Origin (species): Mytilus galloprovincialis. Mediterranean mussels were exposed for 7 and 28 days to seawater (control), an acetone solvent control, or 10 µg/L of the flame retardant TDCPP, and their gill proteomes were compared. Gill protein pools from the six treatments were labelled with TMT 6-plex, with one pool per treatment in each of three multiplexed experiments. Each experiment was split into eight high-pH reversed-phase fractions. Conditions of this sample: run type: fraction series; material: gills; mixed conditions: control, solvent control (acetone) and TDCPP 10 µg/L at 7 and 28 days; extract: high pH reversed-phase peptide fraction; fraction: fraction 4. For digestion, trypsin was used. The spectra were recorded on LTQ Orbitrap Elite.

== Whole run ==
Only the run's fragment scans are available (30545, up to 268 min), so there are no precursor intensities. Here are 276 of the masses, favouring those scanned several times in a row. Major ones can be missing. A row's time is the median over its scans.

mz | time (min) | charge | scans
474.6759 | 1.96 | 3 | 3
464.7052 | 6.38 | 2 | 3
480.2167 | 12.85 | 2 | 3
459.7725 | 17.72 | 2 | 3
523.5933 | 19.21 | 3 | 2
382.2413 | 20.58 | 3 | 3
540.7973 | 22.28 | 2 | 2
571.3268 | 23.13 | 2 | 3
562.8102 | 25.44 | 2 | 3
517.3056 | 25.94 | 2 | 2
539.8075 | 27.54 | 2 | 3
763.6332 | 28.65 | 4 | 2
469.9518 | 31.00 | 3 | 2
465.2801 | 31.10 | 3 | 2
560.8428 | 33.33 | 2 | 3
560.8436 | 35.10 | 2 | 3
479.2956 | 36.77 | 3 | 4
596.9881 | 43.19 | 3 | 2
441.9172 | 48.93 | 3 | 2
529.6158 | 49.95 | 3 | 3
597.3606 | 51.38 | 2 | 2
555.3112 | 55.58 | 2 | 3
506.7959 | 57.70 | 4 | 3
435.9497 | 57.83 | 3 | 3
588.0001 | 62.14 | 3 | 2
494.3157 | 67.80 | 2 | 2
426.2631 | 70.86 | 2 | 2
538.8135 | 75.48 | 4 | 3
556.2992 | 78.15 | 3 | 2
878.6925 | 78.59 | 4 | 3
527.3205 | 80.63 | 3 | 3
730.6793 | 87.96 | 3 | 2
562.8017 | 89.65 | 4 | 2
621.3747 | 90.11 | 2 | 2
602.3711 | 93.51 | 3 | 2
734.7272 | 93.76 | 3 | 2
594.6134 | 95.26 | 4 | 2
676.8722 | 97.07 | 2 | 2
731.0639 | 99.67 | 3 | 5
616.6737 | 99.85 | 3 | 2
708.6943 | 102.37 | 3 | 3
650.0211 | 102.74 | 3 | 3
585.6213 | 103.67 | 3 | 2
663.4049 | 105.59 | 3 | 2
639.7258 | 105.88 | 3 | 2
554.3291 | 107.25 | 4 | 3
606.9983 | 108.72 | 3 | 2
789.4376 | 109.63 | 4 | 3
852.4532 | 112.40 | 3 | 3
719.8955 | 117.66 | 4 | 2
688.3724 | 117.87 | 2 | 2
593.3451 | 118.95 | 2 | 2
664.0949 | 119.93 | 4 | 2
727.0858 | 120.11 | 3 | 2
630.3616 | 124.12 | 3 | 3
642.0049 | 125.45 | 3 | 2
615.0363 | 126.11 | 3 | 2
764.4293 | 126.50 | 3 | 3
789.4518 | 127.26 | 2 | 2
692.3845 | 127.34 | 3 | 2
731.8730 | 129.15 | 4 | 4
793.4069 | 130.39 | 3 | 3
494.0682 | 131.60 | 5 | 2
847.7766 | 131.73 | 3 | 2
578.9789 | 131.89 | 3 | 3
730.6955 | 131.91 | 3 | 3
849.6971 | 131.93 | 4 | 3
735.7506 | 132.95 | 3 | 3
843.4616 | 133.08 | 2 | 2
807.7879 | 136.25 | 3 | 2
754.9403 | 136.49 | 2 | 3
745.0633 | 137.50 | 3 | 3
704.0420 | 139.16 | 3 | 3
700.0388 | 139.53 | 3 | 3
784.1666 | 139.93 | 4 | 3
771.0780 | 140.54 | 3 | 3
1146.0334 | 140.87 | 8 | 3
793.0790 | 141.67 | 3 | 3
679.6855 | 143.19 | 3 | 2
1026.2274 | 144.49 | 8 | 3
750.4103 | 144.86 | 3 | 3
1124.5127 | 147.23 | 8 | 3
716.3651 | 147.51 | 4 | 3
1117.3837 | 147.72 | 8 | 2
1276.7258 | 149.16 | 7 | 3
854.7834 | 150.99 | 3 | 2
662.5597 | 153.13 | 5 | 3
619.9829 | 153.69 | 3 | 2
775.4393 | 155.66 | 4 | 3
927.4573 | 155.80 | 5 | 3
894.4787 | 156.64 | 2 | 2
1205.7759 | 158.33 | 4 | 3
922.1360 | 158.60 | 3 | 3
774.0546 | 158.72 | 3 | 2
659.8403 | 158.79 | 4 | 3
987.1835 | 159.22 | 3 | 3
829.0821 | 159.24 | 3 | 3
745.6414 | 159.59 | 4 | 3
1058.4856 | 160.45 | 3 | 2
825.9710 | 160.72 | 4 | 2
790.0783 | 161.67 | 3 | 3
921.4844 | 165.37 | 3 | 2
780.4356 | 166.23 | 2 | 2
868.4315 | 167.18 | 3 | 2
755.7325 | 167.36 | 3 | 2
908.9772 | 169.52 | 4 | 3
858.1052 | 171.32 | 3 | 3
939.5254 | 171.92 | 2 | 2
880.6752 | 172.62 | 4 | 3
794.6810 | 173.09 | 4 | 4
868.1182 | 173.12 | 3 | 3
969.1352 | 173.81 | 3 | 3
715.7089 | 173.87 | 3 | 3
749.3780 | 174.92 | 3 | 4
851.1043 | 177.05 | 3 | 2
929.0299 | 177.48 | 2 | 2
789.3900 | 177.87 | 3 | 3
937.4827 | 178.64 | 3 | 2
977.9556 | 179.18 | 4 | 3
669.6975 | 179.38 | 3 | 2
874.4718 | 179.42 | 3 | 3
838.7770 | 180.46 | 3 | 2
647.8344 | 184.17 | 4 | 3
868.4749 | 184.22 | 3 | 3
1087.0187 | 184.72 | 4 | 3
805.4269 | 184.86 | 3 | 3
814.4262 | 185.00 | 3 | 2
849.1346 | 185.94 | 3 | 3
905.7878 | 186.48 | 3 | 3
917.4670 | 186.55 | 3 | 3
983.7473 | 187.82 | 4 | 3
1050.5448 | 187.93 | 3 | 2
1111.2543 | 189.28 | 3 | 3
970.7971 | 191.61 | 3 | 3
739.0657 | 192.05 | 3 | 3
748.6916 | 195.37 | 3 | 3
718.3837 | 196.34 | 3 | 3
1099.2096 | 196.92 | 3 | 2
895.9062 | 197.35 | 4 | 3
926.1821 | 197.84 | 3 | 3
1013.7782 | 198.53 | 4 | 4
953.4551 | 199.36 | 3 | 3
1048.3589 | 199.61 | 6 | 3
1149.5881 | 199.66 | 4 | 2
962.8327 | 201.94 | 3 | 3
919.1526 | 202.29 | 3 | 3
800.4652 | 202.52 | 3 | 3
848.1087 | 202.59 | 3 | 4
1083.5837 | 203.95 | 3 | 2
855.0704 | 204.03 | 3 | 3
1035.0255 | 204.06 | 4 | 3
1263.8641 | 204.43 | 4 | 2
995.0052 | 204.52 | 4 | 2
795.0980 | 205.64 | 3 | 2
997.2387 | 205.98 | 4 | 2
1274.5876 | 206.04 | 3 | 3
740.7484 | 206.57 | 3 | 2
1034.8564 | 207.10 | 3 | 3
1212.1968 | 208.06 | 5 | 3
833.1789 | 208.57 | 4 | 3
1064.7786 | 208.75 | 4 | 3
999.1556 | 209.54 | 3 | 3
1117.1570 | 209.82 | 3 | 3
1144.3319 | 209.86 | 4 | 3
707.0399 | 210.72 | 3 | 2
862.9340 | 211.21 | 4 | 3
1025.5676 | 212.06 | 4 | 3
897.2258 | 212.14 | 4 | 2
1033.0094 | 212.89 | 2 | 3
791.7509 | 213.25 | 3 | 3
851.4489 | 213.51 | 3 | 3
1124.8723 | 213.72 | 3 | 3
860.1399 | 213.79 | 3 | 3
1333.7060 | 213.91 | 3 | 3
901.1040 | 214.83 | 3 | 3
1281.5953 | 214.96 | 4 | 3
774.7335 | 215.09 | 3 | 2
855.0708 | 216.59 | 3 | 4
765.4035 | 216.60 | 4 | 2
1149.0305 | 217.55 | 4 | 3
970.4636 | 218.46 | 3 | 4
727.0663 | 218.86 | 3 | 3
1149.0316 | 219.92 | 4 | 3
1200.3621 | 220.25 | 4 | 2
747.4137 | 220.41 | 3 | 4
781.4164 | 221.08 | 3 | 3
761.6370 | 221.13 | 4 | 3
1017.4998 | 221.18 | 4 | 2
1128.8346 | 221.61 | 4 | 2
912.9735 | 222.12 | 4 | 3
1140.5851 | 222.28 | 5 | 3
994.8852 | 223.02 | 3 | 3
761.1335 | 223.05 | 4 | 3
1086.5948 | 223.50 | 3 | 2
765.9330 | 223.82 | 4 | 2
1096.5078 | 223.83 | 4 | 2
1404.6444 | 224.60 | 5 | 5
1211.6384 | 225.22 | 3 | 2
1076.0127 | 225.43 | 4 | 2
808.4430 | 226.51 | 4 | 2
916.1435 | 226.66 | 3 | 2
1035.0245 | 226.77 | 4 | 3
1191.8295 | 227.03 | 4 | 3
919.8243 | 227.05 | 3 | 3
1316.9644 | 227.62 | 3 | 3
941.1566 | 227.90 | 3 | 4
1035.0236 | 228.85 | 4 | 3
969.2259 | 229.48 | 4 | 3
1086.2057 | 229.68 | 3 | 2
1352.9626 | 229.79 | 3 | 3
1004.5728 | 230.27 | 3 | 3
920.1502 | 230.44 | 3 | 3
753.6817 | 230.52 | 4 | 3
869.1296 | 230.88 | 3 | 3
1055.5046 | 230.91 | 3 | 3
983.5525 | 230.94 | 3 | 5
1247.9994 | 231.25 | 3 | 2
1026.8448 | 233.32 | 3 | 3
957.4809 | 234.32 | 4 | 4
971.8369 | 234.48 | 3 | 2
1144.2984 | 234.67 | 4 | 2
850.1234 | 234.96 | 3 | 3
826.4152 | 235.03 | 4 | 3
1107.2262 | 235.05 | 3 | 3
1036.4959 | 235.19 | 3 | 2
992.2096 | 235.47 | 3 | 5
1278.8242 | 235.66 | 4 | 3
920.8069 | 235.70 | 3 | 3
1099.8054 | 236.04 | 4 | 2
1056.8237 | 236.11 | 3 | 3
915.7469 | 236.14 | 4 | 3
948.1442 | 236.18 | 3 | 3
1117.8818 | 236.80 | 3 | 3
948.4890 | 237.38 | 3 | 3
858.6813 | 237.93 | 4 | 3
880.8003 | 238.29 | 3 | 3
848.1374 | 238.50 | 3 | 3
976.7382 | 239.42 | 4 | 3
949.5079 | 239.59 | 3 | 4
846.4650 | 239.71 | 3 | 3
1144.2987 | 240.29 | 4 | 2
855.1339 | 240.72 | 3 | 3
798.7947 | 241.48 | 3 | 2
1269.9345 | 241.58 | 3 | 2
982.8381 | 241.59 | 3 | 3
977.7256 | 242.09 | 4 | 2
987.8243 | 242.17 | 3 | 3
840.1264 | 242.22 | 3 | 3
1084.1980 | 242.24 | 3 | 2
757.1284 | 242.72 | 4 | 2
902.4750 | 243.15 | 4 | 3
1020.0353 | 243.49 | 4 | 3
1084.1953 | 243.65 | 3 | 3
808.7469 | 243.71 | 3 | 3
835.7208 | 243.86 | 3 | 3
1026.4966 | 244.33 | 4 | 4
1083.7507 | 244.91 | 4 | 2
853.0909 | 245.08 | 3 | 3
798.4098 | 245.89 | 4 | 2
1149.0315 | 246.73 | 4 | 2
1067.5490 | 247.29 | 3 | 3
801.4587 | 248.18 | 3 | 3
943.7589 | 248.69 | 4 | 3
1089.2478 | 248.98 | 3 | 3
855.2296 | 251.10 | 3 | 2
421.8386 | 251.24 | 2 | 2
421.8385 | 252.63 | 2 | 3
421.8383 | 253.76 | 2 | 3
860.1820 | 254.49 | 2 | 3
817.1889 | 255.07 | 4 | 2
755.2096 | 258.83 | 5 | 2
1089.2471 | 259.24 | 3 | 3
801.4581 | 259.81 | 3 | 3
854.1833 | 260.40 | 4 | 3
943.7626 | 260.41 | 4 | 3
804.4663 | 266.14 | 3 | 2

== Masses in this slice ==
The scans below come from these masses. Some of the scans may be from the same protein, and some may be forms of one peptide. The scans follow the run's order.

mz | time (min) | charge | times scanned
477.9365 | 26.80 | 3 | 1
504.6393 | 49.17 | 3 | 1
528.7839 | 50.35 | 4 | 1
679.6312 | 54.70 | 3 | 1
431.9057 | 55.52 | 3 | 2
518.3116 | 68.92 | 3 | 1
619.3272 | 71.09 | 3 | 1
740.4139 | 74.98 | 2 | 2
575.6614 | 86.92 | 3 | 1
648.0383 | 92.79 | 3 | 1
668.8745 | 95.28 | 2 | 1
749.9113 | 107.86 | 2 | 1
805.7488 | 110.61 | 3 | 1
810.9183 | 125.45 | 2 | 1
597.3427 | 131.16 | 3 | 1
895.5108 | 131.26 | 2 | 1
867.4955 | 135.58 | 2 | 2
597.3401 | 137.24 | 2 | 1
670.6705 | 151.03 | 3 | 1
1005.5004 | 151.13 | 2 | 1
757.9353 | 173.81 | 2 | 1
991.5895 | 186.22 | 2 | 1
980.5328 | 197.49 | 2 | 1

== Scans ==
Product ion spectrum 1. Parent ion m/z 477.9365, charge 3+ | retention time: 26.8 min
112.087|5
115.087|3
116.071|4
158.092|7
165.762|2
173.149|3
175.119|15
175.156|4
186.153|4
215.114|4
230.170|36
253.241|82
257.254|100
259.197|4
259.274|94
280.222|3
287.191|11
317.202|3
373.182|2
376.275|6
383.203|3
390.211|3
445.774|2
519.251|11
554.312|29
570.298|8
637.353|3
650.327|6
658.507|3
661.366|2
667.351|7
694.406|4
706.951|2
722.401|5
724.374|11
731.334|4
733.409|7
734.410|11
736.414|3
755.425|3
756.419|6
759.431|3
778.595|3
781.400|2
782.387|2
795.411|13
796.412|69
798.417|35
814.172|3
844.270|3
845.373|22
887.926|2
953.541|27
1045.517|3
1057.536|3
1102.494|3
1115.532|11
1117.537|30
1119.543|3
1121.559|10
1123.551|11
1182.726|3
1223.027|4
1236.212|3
Interpretation: [TMT6plex]-K[TMT6plex]GGPDENTR
Chance of being right: 90%
Source protein: U1 small nuclear ribonucleoprotein 70 kDa (MGAL_10B040746, A0A8B6CQK7)
Matched peaks:
imm R-NH3: 112.087
y1-NH3: 158.092
y1: 175.119
intact tag: 230.170
y3-NH3: 373.182
y3: 390.211
y4: 519.251
y6: 731.334
y8: 845.373

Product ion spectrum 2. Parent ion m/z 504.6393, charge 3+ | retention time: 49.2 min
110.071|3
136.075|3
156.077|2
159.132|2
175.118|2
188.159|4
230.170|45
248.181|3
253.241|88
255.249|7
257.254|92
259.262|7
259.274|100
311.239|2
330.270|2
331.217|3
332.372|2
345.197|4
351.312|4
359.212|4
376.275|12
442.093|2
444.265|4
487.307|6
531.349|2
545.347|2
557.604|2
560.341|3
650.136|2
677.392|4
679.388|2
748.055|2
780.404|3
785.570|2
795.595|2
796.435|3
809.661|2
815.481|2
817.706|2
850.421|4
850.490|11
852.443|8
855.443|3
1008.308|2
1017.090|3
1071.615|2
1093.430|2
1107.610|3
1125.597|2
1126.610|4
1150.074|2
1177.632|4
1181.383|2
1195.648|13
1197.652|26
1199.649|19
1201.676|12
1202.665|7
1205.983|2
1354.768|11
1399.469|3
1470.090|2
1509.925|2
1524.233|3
Interpretation: unassigned

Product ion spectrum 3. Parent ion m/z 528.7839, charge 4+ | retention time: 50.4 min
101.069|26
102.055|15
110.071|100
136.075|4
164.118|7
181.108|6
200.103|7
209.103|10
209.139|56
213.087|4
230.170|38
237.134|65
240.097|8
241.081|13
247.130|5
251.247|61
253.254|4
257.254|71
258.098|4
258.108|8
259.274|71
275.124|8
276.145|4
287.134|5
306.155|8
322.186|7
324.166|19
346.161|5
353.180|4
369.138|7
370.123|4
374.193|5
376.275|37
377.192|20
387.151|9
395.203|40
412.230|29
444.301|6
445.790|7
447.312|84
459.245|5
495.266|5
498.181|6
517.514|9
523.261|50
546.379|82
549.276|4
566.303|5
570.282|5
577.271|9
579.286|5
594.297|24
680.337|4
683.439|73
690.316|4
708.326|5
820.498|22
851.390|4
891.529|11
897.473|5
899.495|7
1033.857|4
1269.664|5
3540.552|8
Interpretation: HVSAQAQEEQLAHHVAK[TMT6plex]
Chance of being right: 99%
Source protein: UDP-N-acetylglucosamine diphosphorylase (MGAL_10B049153, A0A8B6DNN5)
Matched peaks:
imm Q: 101.069
imm E: 102.055
imm H: 110.071
internal AH-CO: 181.108
internal AQ: 200.103
internal AH: 209.103
a2: 209.139
intact tag: 230.170
b2: 237.134
internal QE-H2O: 240.097
internal HH-CO: 247.130
internal QE: 258.108
internal HH: 275.124
internal SAQ: 287.134
b3-H2O: 306.155
internal LAH: 322.186
b3: 324.166
internal AHH: 346.161
internal QEE-H2O: 369.138
internal HHV: 374.193
y1: 376.275
b4-H2O: 377.192
internal QEE: 387.151
b4: 395.203
y2: 447.312
internal LAHH: 459.245
a5: 495.266
b5: 523.261
y3: 546.379
a6: 566.303
b6-NH3: 577.271
b6: 594.297
y4: 683.439
y5: 820.498
y6: 891.529

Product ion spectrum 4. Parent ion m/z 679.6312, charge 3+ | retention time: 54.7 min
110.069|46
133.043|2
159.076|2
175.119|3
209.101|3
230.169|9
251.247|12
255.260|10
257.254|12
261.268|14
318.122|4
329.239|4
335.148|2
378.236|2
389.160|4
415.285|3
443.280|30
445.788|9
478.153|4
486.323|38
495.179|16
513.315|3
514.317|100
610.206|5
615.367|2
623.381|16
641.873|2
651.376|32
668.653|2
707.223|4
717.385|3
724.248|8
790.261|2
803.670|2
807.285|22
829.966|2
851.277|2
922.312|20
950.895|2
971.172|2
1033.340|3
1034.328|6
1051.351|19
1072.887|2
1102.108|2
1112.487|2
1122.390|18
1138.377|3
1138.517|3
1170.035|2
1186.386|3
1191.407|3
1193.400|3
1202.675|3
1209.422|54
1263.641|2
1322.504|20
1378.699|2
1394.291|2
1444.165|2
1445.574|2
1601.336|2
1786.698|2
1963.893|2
Interpretation: [TMT6plex]-VNAHLSAEDM[Oxidation]NDC[Carbamidomethyl]C[Carbamidomethyl]R
Chance of being right: 99%
Source protein: Cathepsin B-like cysteine proteinase (MGAL_10B076451, A0A8B6DHE3)
Matched peaks:
imm C(cam): 133.043
internal SA: 159.076
y1: 175.119
internal AH: 209.101
intact tag: 230.169
y2-NH3: 318.122
b1: 329.239
y2: 335.148
a2: 415.285
b2: 443.280
y3-NH3: 478.153
a3: 486.323
y3: 495.179
b3: 514.317
y4: 610.206
a4: 623.381
b4: 651.376
y5-NH3: 707.223
y5: 724.248
y6-CH4SO: 807.285
y7-CH4SO: 922.312
y8-CH4SO: 1051.351
y9-CH4SO: 1122.390
y9: 1186.386
y10-CH4SO: 1209.422
y11-CH4SO: 1322.504

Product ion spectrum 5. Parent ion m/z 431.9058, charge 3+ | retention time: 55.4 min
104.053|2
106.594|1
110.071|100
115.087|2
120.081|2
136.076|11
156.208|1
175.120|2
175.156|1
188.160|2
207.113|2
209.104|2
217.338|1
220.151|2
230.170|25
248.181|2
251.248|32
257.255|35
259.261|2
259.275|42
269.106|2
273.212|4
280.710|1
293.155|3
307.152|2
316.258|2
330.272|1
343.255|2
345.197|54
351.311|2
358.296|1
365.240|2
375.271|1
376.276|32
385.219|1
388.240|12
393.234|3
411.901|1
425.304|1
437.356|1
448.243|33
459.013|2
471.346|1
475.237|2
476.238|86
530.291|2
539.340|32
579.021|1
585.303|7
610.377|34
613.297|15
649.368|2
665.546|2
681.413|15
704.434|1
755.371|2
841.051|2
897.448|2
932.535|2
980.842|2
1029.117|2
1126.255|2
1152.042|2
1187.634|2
Interpretation: [TMT6plex]-DMHAAYK[TMT6plex]
Chance of being right: 99%
Source protein: U1 small nuclear ribonucleoprotein 70 kDa (MGAL_10B040746, A0A8B6CQK7)
Matched peaks:
imm M: 104.053
imm H: 110.071
imm Y: 136.076
internal HA: 209.104
intact tag: 230.170
internal MH: 269.106
b3++: 307.152
b1: 345.197
y1: 376.276
a2: 448.243
b2: 476.238
y2: 539.340
a3: 585.303
y3: 610.377
b3: 613.297
y4: 681.413
b5: 755.371

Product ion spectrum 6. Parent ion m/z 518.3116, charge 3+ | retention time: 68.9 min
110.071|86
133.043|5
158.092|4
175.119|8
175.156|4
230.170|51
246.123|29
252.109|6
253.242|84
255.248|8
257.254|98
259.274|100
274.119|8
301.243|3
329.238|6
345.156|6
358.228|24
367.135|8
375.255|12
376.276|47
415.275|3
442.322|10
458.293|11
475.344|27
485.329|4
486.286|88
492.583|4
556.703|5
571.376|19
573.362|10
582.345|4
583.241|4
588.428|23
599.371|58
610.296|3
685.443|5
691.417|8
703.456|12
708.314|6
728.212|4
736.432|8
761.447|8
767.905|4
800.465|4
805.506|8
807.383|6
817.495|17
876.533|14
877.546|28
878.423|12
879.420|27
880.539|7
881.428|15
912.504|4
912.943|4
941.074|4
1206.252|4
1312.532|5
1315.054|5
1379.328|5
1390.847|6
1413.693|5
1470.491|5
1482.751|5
Interpretation: [TMT6plex]-QQLHNDLVK[TMT6plex]
Chance of being right: 99%
Source protein: UDP-N-acetylglucosamine diphosphorylase (MGAL_10B049153, A0A8B6DNN5)
Matched peaks:
imm H: 110.071
intact tag: 230.170
b1: 358.228
internal HND: 367.135
y1: 376.276
a2: 458.293
y2: 475.344
b2: 486.286
a3: 571.376
b3-NH3: 582.345
y3: 588.428
b3: 599.371
y4-H2O: 685.443
y4: 703.456
b4: 736.432
y5-NH3: 800.465
y5: 817.495

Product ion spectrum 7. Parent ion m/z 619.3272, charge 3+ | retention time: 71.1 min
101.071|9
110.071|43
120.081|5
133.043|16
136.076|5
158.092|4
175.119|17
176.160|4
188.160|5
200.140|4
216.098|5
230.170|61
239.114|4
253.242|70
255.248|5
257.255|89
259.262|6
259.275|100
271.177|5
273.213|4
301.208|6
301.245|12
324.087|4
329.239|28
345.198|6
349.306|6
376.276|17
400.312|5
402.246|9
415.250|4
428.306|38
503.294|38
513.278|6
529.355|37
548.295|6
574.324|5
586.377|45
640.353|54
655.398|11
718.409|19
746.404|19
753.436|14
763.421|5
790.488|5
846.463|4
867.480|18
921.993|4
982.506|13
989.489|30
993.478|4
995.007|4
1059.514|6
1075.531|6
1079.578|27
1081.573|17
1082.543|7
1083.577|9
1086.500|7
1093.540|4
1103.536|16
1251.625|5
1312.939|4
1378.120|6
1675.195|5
Interpretation: [TMT6plex]-VVTGC[Carbamidomethyl]QDNLHTNIR
Chance of being right: 99%
Source protein: Conserved oligomeric Golgi complex subunit 5 (MGAL_10B064630, A0A8B6DEB0)
Matched peaks:
imm Q: 101.071
imm H: 110.071
imm C(cam): 133.043
y1-NH3: 158.092
y1: 175.119
internal TN: 216.098
intact tag: 230.170
internal HT: 239.114
y2-NH3: 271.177
a1: 301.245
b1: 329.239
a2: 400.312
y3: 402.246
b2: 428.306
y4: 503.294
b3: 529.355
b4: 586.377
y5: 640.353
a5: 718.409
b5: 746.404
y6: 753.436
y7: 867.480
y8: 982.506
b7: 989.489
b8-NH3: 1086.500
y9-NH3: 1093.540
b8: 1103.536

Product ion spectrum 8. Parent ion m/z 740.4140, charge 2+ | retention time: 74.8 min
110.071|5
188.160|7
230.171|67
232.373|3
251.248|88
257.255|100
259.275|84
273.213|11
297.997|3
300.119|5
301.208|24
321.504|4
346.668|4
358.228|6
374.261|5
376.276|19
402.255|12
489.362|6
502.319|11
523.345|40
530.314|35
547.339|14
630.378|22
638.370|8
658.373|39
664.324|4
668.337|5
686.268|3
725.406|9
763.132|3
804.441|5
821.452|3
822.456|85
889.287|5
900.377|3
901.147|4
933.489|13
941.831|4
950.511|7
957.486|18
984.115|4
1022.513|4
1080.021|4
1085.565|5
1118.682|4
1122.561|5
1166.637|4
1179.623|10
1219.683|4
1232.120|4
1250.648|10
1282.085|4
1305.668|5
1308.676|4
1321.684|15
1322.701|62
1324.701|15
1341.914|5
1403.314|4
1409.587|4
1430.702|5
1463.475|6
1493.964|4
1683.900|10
Interpretation: [TMT6plex]-ATQQPSDFK[TMT6plex]
Chance of being right: 99%
Source protein: C-1-tetrahydrofolate synthase, cytoplasmic (MGAL_10B025990, A0A8B6GBK5)
Matched peaks:
intact tag: 230.171
a1: 273.213
internal PSD: 300.119
b1: 301.208
a2: 374.261
y1: 376.276
b2: 402.255
a3: 502.319
y2: 523.345
b3: 530.314
a4: 630.378
y3: 638.370
b4: 658.373
y4: 725.406
y5-H2O: 804.441
y5: 822.456
y6-NH3: 933.489
y6: 950.511
b7: 957.486
y8: 1179.623

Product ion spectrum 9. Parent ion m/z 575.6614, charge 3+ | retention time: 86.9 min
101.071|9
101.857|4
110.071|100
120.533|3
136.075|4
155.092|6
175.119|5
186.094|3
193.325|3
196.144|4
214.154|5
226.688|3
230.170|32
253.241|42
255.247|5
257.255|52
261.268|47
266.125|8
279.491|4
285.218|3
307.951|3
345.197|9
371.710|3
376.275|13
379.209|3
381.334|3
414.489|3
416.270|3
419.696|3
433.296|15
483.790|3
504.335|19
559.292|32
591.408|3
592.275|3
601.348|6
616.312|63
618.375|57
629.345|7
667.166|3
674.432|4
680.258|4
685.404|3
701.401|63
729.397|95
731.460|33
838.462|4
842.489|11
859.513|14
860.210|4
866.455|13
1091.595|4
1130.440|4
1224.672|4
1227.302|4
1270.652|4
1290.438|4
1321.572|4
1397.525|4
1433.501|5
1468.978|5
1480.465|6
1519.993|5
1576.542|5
Interpretation: [TMT6plex]-DVDGLHQINAGK[TMT6plex]
Chance of being right: 99%
Source protein: C-1-tetrahydrofolate synthase, cytoplasmic (MGAL_10B025990, A0A8B6GBK5)
Matched peaks:
imm Q: 101.071
imm H: 110.071
intact tag: 230.170
internal HQ: 266.125
b1: 345.197
y1: 376.275
internal LHQ: 379.209
a2: 416.270
y2: 433.296
y3: 504.335
b3: 559.292
y4-NH3: 601.348
b4: 616.312
y4: 618.375
a5: 701.401
b5: 729.397
y5: 731.460
a6: 838.462
y6-NH3: 842.489
y6: 859.513
b6: 866.455

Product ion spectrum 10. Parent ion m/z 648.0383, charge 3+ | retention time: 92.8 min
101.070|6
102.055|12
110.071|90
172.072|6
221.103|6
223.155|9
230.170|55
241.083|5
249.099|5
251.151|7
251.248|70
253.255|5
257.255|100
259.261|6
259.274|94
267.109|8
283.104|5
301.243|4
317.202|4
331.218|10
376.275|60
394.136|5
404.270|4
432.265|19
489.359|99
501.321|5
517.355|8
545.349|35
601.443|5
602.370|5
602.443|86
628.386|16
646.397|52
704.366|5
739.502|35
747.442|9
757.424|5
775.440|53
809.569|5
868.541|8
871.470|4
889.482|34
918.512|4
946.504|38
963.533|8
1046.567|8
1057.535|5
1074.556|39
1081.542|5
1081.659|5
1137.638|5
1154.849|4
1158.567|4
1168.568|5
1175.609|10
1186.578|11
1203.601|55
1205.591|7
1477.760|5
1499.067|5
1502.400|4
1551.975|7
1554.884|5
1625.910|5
Interpretation: [TMT6plex]-TTLTENGQEHLLK[TMT6plex]
Chance of being right: 99%
Source protein: UDP-N-acetylglucosamine diphosphorylase (MGAL_10B049153, A0A8B6DNN5)
Matched peaks:
imm Q: 101.070
imm E: 102.055
imm H: 110.071
internal NG: 172.072
internal HL-CO: 223.155
intact tag: 230.170
internal EH-H2O: 249.099
internal HL: 251.151
internal EH: 267.109
b1: 331.218
y1: 376.275
a2: 404.270
b2: 432.265
y2: 489.359
a3: 517.355
b3: 545.349
y3: 602.443
b4-H2O: 628.386
b4: 646.397
y4: 739.502
a5: 747.442
b5-H2O: 757.424
b5: 775.440
y5: 868.541
b6-H2O: 871.470
b6: 889.482
a7: 918.512
b7: 946.504
a8: 1046.567
b8-NH3: 1057.535
b8: 1074.556
a9: 1175.609
b9-NH3: 1186.578
b9: 1203.601

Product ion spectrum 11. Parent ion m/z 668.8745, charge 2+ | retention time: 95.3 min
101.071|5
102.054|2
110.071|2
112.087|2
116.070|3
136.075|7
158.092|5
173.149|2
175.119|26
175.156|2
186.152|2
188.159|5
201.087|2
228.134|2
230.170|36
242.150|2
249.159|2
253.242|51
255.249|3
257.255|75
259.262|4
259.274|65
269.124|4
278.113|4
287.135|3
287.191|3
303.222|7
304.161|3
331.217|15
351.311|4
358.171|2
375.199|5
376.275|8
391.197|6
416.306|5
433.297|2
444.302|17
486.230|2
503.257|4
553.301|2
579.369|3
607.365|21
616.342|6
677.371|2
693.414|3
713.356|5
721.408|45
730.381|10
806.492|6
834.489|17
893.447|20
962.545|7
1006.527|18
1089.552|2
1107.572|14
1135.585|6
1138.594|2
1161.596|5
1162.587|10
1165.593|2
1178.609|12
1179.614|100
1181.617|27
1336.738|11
Interpretation: [TMT6plex]-TLYNLQAER
Chance of being right: 99%
Source protein: UDP-N-acetylglucosamine diphosphorylase (MGAL_10B049153, A0A8B6DNN5)
Matched peaks:
imm Q: 101.071
imm E: 102.054
imm R-NH3: 112.087
imm Y: 136.075
y1-NH3: 158.092
y1: 175.119
intact tag: 230.170
y2-NH3: 287.135
a1: 303.222
y2: 304.161
b1: 331.217
y3-NH3: 358.171
y3: 375.199
internal LYN: 391.197
a2: 416.306
b2: 444.302
y4-NH3: 486.230
y4: 503.257
a3: 579.369
b3: 607.365
y5: 616.342
a4: 693.414
y6-NH3: 713.356
b4: 721.408
y6: 730.381
a5: 806.492
b5: 834.489
y7: 893.447
b6: 962.545
y8: 1006.527
precursor: 1336.738

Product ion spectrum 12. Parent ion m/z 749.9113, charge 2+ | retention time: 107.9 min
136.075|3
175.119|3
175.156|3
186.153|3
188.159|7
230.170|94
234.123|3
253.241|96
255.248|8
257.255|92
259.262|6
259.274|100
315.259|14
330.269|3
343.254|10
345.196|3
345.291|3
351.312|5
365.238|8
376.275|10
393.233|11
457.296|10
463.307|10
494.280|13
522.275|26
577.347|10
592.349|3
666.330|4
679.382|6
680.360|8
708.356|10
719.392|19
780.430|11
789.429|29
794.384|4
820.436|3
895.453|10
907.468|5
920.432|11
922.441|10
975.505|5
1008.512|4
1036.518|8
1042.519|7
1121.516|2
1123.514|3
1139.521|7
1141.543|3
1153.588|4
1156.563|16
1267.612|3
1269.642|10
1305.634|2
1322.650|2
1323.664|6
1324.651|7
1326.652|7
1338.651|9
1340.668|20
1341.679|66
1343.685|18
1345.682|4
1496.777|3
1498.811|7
Interpretation: [TMT6plex]-INFDTSESK[TMT6plex]
Chance of being right: 99%
Source protein: U1 small nuclear ribonucleoprotein 70 kDa (MGAL_10B040746, A0A8B6CQK7)
Matched peaks:
intact tag: 230.170
a1: 315.259
b1: 343.254
y1: 376.275
b2: 457.296
y2: 463.307
y3: 592.349
y4: 679.382
b4: 719.392
y5: 780.430
b5: 820.436
y6: 895.453
b6: 907.468
a7: 1008.512
b7: 1036.518
y7: 1042.519
y8: 1156.563
precursor: 1498.811
Probable second peptide in the scan: [TMT6plex]-YEWPDSNK[TMT6plex], 2+, precursor 748.89. Ions: b2 522.275, y3 577.347, b3 708.356, y5 789.429, b5 920.432, y6 975.505, b7 1121.516

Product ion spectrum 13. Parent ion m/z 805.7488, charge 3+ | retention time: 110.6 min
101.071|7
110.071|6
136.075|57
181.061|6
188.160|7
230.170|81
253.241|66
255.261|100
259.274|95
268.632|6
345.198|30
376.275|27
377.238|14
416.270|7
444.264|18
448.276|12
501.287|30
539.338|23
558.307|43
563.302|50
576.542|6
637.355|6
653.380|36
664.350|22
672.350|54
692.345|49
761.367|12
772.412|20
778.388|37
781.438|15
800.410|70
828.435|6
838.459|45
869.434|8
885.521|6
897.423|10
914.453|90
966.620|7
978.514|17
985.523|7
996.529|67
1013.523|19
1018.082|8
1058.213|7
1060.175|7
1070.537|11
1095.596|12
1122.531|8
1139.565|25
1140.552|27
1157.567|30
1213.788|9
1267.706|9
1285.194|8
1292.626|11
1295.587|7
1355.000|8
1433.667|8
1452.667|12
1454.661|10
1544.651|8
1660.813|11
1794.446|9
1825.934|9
Interpretation: [TMT6plex]-DVGGNQNVGSYVGTGGANYK[TMT6plex]
Chance of being right: 99%
Source protein: Uncharacterized protein (MGAL_10B037672, A0A8B6HSG2)
Matched peaks:
imm Q: 101.071
imm Y: 136.075
intact tag: 230.170
b1: 345.198
y1: 376.275
a2: 416.270
b2: 444.264
b3: 501.287
y2: 539.338
b4: 558.307
y3: 653.380
y11-H2O++: 664.350
b5: 672.350
a6: 772.412
y5: 781.438
b6: 800.410
y6: 838.459
b7-NH3: 897.423
b7: 914.453
y8-H2O: 978.514
a8: 985.523
y8: 996.529
b8: 1013.523
b9: 1070.537
y9: 1095.596
b10-H2O: 1139.565
b10-NH3: 1140.552
b10: 1157.567

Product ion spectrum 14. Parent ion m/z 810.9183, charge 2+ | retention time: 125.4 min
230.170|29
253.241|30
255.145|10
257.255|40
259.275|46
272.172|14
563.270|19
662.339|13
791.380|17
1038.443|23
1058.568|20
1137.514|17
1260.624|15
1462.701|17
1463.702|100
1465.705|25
Interpretation: [TMT6plex]-MSDVEC[Carbamidomethyl]SVVIPR
Chance of being right: 99%
Source protein: Serine racemase (MGAL_10B036410, A0A8B6D8G7)
Matched peaks:
intact tag: 230.170
y2-NH3: 255.145
y2: 272.172
b3: 563.270
b4: 662.339
b5: 791.380
b7: 1038.443
y9: 1058.568
b8: 1137.514
y11: 1260.624

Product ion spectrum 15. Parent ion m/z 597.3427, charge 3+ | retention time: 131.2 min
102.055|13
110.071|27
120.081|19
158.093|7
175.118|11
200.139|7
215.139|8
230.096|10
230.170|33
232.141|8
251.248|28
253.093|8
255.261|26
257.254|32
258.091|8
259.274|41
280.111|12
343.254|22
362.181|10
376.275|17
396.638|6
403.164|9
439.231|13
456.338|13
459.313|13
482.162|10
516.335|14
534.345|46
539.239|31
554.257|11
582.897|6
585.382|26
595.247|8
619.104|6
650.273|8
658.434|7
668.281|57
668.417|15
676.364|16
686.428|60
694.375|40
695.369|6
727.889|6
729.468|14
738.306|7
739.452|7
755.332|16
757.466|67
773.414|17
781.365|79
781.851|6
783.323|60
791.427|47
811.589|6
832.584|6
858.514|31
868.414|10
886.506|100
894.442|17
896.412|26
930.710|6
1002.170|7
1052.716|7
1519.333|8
Interpretation: [TMT6plex]-IIETAELPC[Carbamidomethyl]GTK[TMT6plex]
Chance of being right: 99%
Source protein: Uncharacterized protein (MGAL_10B091240, A0A8B6BMA1)
Matched peaks:
imm E: 102.055
intact tag: 230.170
b1: 343.254
y1: 376.275
b2: 456.338
y2-H2O: 459.313
y3-H2O: 516.335
y3: 534.345
b3: 585.382
a4: 658.434
b4-H2O: 668.417
y4-H2O: 676.364
b4: 686.428
y4: 694.375
a5: 729.468
b5-H2O: 739.452
b5: 757.466
y5-H2O: 773.414
y5: 791.427
a6: 858.514
b6: 886.506

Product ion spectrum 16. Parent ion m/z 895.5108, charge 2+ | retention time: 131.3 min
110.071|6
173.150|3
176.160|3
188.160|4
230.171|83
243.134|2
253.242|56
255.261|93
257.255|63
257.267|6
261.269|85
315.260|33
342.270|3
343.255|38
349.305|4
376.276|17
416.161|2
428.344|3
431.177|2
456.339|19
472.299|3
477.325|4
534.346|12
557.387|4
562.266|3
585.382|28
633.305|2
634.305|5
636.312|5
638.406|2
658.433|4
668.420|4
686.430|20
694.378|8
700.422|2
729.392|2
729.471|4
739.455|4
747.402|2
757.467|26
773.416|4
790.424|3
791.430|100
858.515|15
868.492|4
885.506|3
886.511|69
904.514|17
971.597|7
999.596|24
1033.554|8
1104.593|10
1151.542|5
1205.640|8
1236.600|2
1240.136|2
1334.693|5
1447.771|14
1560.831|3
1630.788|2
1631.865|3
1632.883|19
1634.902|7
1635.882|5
The same neutral mass as scan 15, at another charge and at about the same time. The peaks in common include scan 15's b3, b4, b5, b6, y1, y3, y4 and y5.
Interpretation: [TMT6plex]-IIETAELPC[Carbamidomethyl]GTK[TMT6plex]
Chance of being right: 99%
Source protein: Uncharacterized protein (MGAL_10B091240, A0A8B6BMA1)
Matched peaks:
intact tag: 230.171
internal IE: 243.134
a1: 315.260
b1: 343.255
y1: 376.276
internal PC[Carbamidomethyl]GT: 416.161
a2: 428.344
internal ETAE: 431.177
b2: 456.339
y2: 477.325
y3: 534.346
a3: 557.387
b3: 585.382
a4: 658.433
b4-H2O: 668.420
b4: 686.430
y4: 694.378
a5: 729.471
b5-H2O: 739.455
b5: 757.467
y5-H2O: 773.416
y5: 791.430
a6: 858.515
b6-H2O: 868.492
b6: 886.511
y6: 904.514
a7: 971.597
b7: 999.596
y7: 1033.554
y8: 1104.593
y9: 1205.640
y10: 1334.693
y11: 1447.771

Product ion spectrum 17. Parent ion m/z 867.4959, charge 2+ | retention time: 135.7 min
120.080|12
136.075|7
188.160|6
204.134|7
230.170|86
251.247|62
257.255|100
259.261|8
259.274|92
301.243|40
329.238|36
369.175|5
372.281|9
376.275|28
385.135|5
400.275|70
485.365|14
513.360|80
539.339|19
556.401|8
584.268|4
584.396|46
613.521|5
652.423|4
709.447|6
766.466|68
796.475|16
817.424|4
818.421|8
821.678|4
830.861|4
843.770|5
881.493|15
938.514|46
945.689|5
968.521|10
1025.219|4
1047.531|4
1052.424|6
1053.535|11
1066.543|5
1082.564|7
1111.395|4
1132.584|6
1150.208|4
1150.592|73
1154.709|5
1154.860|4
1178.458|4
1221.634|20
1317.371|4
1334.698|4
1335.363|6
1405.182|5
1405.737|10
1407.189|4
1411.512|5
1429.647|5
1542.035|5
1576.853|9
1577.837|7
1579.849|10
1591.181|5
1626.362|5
Interpretation: [TMT6plex]-VALAPDGN[Deamidated]GGLYK[TMT6plex]
Chance of being right: 99%
Source protein: UDP-N-acetylglucosamine diphosphorylase (MGAL_10B049153, A0A8B6DNN5)
Matched peaks:
imm Y: 136.075
intact tag: 230.170
a1: 301.243
b1: 329.238
a2: 372.281
y1: 376.275
internal PDGN[Deamidated]: 385.135
b2: 400.275
a3: 485.365
b3: 513.360
y2: 539.339
a4: 556.401
b4: 584.396
y3: 652.423
y4: 709.447
y5: 766.466
b6: 796.475
y6: 881.493
y7: 938.514
b8: 968.521
y8: 1053.535
b10: 1082.564
y9-H2O: 1132.584
y9: 1150.592
y10: 1221.634

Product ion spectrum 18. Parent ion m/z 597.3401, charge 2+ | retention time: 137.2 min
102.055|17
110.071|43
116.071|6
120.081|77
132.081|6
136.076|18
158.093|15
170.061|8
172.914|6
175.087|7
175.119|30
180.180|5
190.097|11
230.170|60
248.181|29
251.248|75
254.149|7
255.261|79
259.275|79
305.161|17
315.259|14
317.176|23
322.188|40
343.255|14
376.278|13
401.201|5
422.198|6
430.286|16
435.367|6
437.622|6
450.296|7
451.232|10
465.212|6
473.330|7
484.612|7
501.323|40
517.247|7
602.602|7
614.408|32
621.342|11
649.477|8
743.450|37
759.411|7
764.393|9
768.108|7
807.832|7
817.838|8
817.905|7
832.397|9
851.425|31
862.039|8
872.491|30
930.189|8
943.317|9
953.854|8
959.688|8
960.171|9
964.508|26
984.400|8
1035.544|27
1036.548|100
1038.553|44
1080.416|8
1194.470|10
Interpretation: [TMT6plex]-LSALEEFR
Chance of being right: 99%
Source protein: Cilia- and flagella-associated protein 157 (MGAL_10B019205, A0A8B6DUC5)
Matched peaks:
imm E: 102.055
imm F: 120.081
y1-NH3: 158.093
y1: 175.119
intact tag: 230.170
y2-NH3: 305.161
a1: 315.259
y2: 322.188
b1: 343.255
internal SALE: 401.201
b2: 430.286
y3: 451.232
a3: 473.330
b3: 501.323
b4: 614.408
b5: 743.450
y6: 764.393
y7: 851.425
b6: 872.491

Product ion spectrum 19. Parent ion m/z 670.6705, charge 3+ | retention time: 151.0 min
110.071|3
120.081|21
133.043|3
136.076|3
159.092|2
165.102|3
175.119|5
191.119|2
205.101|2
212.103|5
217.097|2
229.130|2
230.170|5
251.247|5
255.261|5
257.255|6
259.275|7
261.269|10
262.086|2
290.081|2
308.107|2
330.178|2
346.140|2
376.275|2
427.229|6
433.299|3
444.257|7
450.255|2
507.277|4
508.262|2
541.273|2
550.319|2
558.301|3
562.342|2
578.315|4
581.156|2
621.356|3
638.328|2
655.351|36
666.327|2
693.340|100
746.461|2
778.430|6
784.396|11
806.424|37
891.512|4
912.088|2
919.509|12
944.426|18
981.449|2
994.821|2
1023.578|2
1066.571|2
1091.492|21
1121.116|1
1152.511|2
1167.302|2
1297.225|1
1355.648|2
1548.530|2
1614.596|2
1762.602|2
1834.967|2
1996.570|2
Interpretation: [TMT6plex]-GYGADLIFC[Carbamidomethyl]EPNPTAR
Chance of being right: 99%
Source protein: Serine racemase (MGAL_10B036410, A0A8B6D8G7)
Matched peaks:
imm F: 120.081
imm C(cam): 133.043
imm Y: 136.076
y3-H2O++: 165.102
y1: 175.119
internal PN: 212.103
y2-NH3: 229.130
intact tag: 230.170
internal C[Carbamidomethyl]E-CO: 262.086
internal C[Carbamidomethyl]E: 290.081
internal FC[Carbamidomethyl]: 308.107
y3-NH3: 330.178
y4-NH3: 427.229
y4: 444.257
b2: 450.255
b3: 507.277
y5-NH3: 541.273
a4: 550.319
y5: 558.301
b4: 578.315
y6-NH3: 638.328
y6: 655.351
b5: 693.340
a6: 778.430
y7: 784.396
b6: 806.424
a7: 891.512
b7: 919.509
y8: 944.426
b8: 1066.571
y9: 1091.492
b10: 1355.648

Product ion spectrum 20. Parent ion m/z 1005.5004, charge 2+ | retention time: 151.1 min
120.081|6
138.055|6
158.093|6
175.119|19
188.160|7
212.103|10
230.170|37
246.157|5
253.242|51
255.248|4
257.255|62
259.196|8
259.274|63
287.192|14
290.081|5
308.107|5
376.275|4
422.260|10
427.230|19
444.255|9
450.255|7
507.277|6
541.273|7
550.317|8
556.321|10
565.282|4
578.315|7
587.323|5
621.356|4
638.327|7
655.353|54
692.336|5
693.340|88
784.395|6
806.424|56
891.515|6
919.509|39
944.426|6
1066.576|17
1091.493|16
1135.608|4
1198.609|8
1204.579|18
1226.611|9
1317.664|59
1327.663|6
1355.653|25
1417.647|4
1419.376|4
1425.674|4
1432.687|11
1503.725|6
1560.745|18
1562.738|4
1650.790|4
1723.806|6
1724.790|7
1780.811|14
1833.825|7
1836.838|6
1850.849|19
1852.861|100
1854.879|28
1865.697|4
The same neutral mass as scan 19, at another charge and at about the same time. Recurring here: that scan's b8, b10, y1, y4, y6, y7, y8 and y9.
Interpretation: [TMT6plex]-GYGADLIFC[Carbamidomethyl]EPNPTAR
Chance of being right: 99%
Source protein: Serine racemase (MGAL_10B036410, A0A8B6D8G7)
Matched peaks:
imm F: 120.081
y1-NH3: 158.093
y1: 175.119
internal PN: 212.103
intact tag: 230.170
y2: 246.157
a1: 259.196
b1: 287.192
internal C[Carbamidomethyl]E: 290.081
internal FC[Carbamidomethyl]: 308.107
a2: 422.260
y4-NH3: 427.230
y4: 444.255
b2: 450.255
b3: 507.277
y5-NH3: 541.273
a4: 550.317
b4: 578.315
y6-NH3: 638.327
y6: 655.353
b5: 693.340
y7: 784.395
b6: 806.424
a7: 891.515
b7: 919.509
y8: 944.426
b8: 1066.576
y9: 1091.493
a9: 1198.609
y10: 1204.579
b9: 1226.611
y11: 1317.664
a10: 1327.663
b10: 1355.653
y12: 1432.687
y13: 1503.725
y14: 1560.745
y15: 1723.806

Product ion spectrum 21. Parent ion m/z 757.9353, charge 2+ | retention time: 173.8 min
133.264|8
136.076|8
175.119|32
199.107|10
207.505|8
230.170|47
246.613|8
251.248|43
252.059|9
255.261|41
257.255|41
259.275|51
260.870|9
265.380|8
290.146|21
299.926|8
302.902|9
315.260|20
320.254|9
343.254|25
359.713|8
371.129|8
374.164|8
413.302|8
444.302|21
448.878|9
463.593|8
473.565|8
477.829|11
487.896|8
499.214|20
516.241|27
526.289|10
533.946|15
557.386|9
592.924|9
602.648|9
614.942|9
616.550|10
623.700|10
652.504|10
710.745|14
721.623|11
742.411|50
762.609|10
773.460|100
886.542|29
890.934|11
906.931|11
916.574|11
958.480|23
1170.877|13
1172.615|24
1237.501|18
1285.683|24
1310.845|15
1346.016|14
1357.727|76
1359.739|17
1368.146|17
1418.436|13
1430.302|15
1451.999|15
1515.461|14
Interpretation: [TMT6plex]-LTITDLIPEDR
Chance of being right: 99%
Source protein: Ig-like domain-containing protein (MGAL_10B014430, A0A8B6GQQ8)
Matched peaks:
y1: 175.119
intact tag: 230.170
y2: 290.146
a1: 315.260
b1: 343.254
b2: 444.302
y4-NH3: 499.214
y4: 516.241
b3: 557.386
y6: 742.411
b5: 773.460
b6: 886.542
y8: 958.480
y10: 1172.615

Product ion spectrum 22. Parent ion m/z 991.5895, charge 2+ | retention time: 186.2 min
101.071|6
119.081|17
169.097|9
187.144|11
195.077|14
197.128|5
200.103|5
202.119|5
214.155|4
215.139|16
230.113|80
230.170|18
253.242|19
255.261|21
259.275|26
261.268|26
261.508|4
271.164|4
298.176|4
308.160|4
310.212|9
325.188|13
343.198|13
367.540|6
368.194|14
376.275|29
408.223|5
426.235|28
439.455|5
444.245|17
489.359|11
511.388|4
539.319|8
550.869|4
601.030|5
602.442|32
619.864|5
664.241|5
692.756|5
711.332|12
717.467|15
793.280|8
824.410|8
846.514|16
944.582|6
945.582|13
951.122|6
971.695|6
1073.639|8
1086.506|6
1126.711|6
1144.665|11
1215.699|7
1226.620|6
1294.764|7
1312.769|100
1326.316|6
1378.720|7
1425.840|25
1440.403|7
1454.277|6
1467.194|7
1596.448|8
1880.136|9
Interpretation: TQITILPAAQVEDLIK[TMT6plex]
Chance of being right: 99%
Source protein: Poly [ADP-ribose] polymerase (MGAL_10B060270, A0A8B6H7E1)
Matched peaks:
imm Q: 101.071
internal PA: 169.097
internal IT-CO: 187.144
internal IT-H2O: 197.128
internal AQ: 200.103
a2: 202.119
internal IT: 215.139
b2: 230.113
intact tag: 230.170
b3-H2O: 325.188
b3: 343.198
internal PAAQ: 368.194
y1: 376.275
b4-H2O: 426.235
b4: 444.245
y2: 489.359
b5-H2O: 539.319
y3: 602.442
y4: 717.467
y5: 846.514
y6: 945.582
y7: 1073.639
y8: 1144.665
y9: 1215.699
y10-H2O: 1294.764
y10: 1312.769
y11: 1425.840

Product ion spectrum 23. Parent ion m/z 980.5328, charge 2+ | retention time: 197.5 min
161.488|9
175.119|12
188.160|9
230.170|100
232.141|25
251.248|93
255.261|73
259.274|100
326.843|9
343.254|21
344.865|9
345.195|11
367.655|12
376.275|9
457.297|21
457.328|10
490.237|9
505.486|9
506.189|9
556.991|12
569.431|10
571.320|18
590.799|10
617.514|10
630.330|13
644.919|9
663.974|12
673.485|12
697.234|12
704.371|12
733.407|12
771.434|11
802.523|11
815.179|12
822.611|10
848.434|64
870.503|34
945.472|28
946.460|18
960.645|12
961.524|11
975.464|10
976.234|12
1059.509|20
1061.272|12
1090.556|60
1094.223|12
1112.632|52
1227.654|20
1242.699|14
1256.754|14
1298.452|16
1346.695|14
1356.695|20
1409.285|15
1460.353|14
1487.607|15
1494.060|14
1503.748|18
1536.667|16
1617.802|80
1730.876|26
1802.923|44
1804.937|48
Interpretation: [TMT6plex]-INFEDLEVISPIEGR
Chance of being right: 99%
Source protein: dolichyl-diphosphooligosaccharide--protein glycotransferase (MGAL_10B040928, A0A8B6GD52)
Matched peaks:
y1: 175.119
intact tag: 230.170
y2: 232.141
b1: 343.254
b2: 457.297
internal NFED: 506.189
y5: 571.320
b4: 733.407
y7: 771.434
b5: 848.434
y8: 870.503
b6: 961.524
b7: 1090.556
y10: 1112.632
y11: 1227.654
y12: 1356.695
y14: 1617.802

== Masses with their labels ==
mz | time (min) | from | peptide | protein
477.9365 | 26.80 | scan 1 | [TMT6plex]-K[TMT6plex]GGPDENTR | U1 small nuclear ribonucleoprotein 70 kDa (A0A8B6CQK7)
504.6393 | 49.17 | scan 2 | unknown | -
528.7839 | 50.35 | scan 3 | HVSAQAQEEQLAHHVAK[TMT6plex] | UDP-N-acetylglucosamine diphosphorylase (A0A8B6DNN5)
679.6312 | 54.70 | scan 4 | [TMT6plex]-VNAHLSAEDM[Oxidation]NDC[Carbamidomethyl]C[Carbamidomethyl]R | Cathepsin B-like cysteine proteinase (A0A8B6DHE3)
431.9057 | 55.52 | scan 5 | [TMT6plex]-DMHAAYK[TMT6plex] | U1 small nuclear ribonucleoprotein 70 kDa (A0A8B6CQK7)
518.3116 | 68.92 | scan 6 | [TMT6plex]-QQLHNDLVK[TMT6plex] | UDP-N-acetylglucosamine diphosphorylase (A0A8B6DNN5)
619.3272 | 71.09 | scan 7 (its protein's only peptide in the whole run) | [TMT6plex]-VVTGC[Carbamidomethyl]QDNLHTNIR | Conserved oligomeric Golgi complex subunit 5 (A0A8B6DEB0) (rests on one peptide)
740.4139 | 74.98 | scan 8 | [TMT6plex]-ATQQPSDFK[TMT6plex] | C-1-tetrahydrofolate synthase, cytoplasmic (A0A8B6GBK5)
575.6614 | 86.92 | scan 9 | [TMT6plex]-DVDGLHQINAGK[TMT6plex] | C-1-tetrahydrofolate synthase, cytoplasmic (A0A8B6GBK5)
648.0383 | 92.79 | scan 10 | [TMT6plex]-TTLTENGQEHLLK[TMT6plex] | UDP-N-acetylglucosamine diphosphorylase (A0A8B6DNN5)
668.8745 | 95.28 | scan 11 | [TMT6plex]-TLYNLQAER | UDP-N-acetylglucosamine diphosphorylase (A0A8B6DNN5)
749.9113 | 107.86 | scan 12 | [TMT6plex]-INFDTSESK[TMT6plex] | U1 small nuclear ribonucleoprotein 70 kDa (A0A8B6CQK7)
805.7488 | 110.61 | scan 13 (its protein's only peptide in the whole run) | [TMT6plex]-DVGGNQNVGSYVGTGGANYK[TMT6plex] | Uncharacterized protein (A0A8B6HSG2) (rests on one peptide)
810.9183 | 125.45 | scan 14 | [TMT6plex]-MSDVEC[Carbamidomethyl]SVVIPR | Serine racemase (A0A8B6D8G7)
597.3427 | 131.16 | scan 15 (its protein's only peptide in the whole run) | [TMT6plex]-IIETAELPC[Carbamidomethyl]GTK[TMT6plex] | Uncharacterized protein (A0A8B6BMA1) (rests on one peptide)
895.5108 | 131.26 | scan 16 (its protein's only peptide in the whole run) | [TMT6plex]-IIETAELPC[Carbamidomethyl]GTK[TMT6plex] | Uncharacterized protein (A0A8B6BMA1) (rests on one peptide)
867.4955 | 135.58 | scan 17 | [TMT6plex]-VALAPDGN[Deamidated]GGLYK[TMT6plex] | UDP-N-acetylglucosamine diphosphorylase (A0A8B6DNN5)
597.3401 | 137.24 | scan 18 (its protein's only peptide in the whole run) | [TMT6plex]-LSALEEFR | Cilia- and flagella-associated protein 157 (A0A8B6DUC5) (rests on one peptide)
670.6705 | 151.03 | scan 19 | [TMT6plex]-GYGADLIFC[Carbamidomethyl]EPNPTAR | Serine racemase (A0A8B6D8G7)
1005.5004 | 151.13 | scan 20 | [TMT6plex]-GYGADLIFC[Carbamidomethyl]EPNPTAR | Serine racemase (A0A8B6D8G7)
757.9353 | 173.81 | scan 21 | [TMT6plex]-LTITDLIPEDR | Ig-like domain-containing protein (A0A8B6GQQ8)
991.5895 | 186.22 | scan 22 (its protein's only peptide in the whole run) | TQITILPAAQVEDLIK[TMT6plex] | Poly [ADP-ribose] polymerase (A0A8B6H7E1) (rests on one peptide)
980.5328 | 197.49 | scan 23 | [TMT6plex]-INFEDLEVISPIEGR | dolichyl-diphosphooligosaccharide--protein glycotransferase (A0A8B6GD52)

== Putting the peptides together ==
- Scans 1, 5 and 12: 3 peptides of U1 small nuclear ribonucleoprotein 70 kDa (MGAL_10B040746, A0A8B6CQK7). These scans cover residues 109-117, 155-161 and 200-208 of its 398 residues.
- Scans 3, 6, 10, 11 and 17: 5 peptides of UDP-N-acetylglucosamine diphosphorylase (MGAL_10B049153, A0A8B6DNN5). These scans cover residues 8-20, 31-39, 133-141, 215-227 and 349-365 of its 519 residues.
- Scans 8 and 9: 2 peptides of C-1-tetrahydrofolate synthase, cytoplasmic (MGAL_10B025990, A0A8B6GBK5). These scans cover residues 121-132 and 803-811 of its 933 residues.
- Scans 14, 19 and 20: 2 peptides of Serine racemase (MGAL_10B036410, A0A8B6D8G7). These scans cover residues 93-104 and 116-131 of its 331 residues.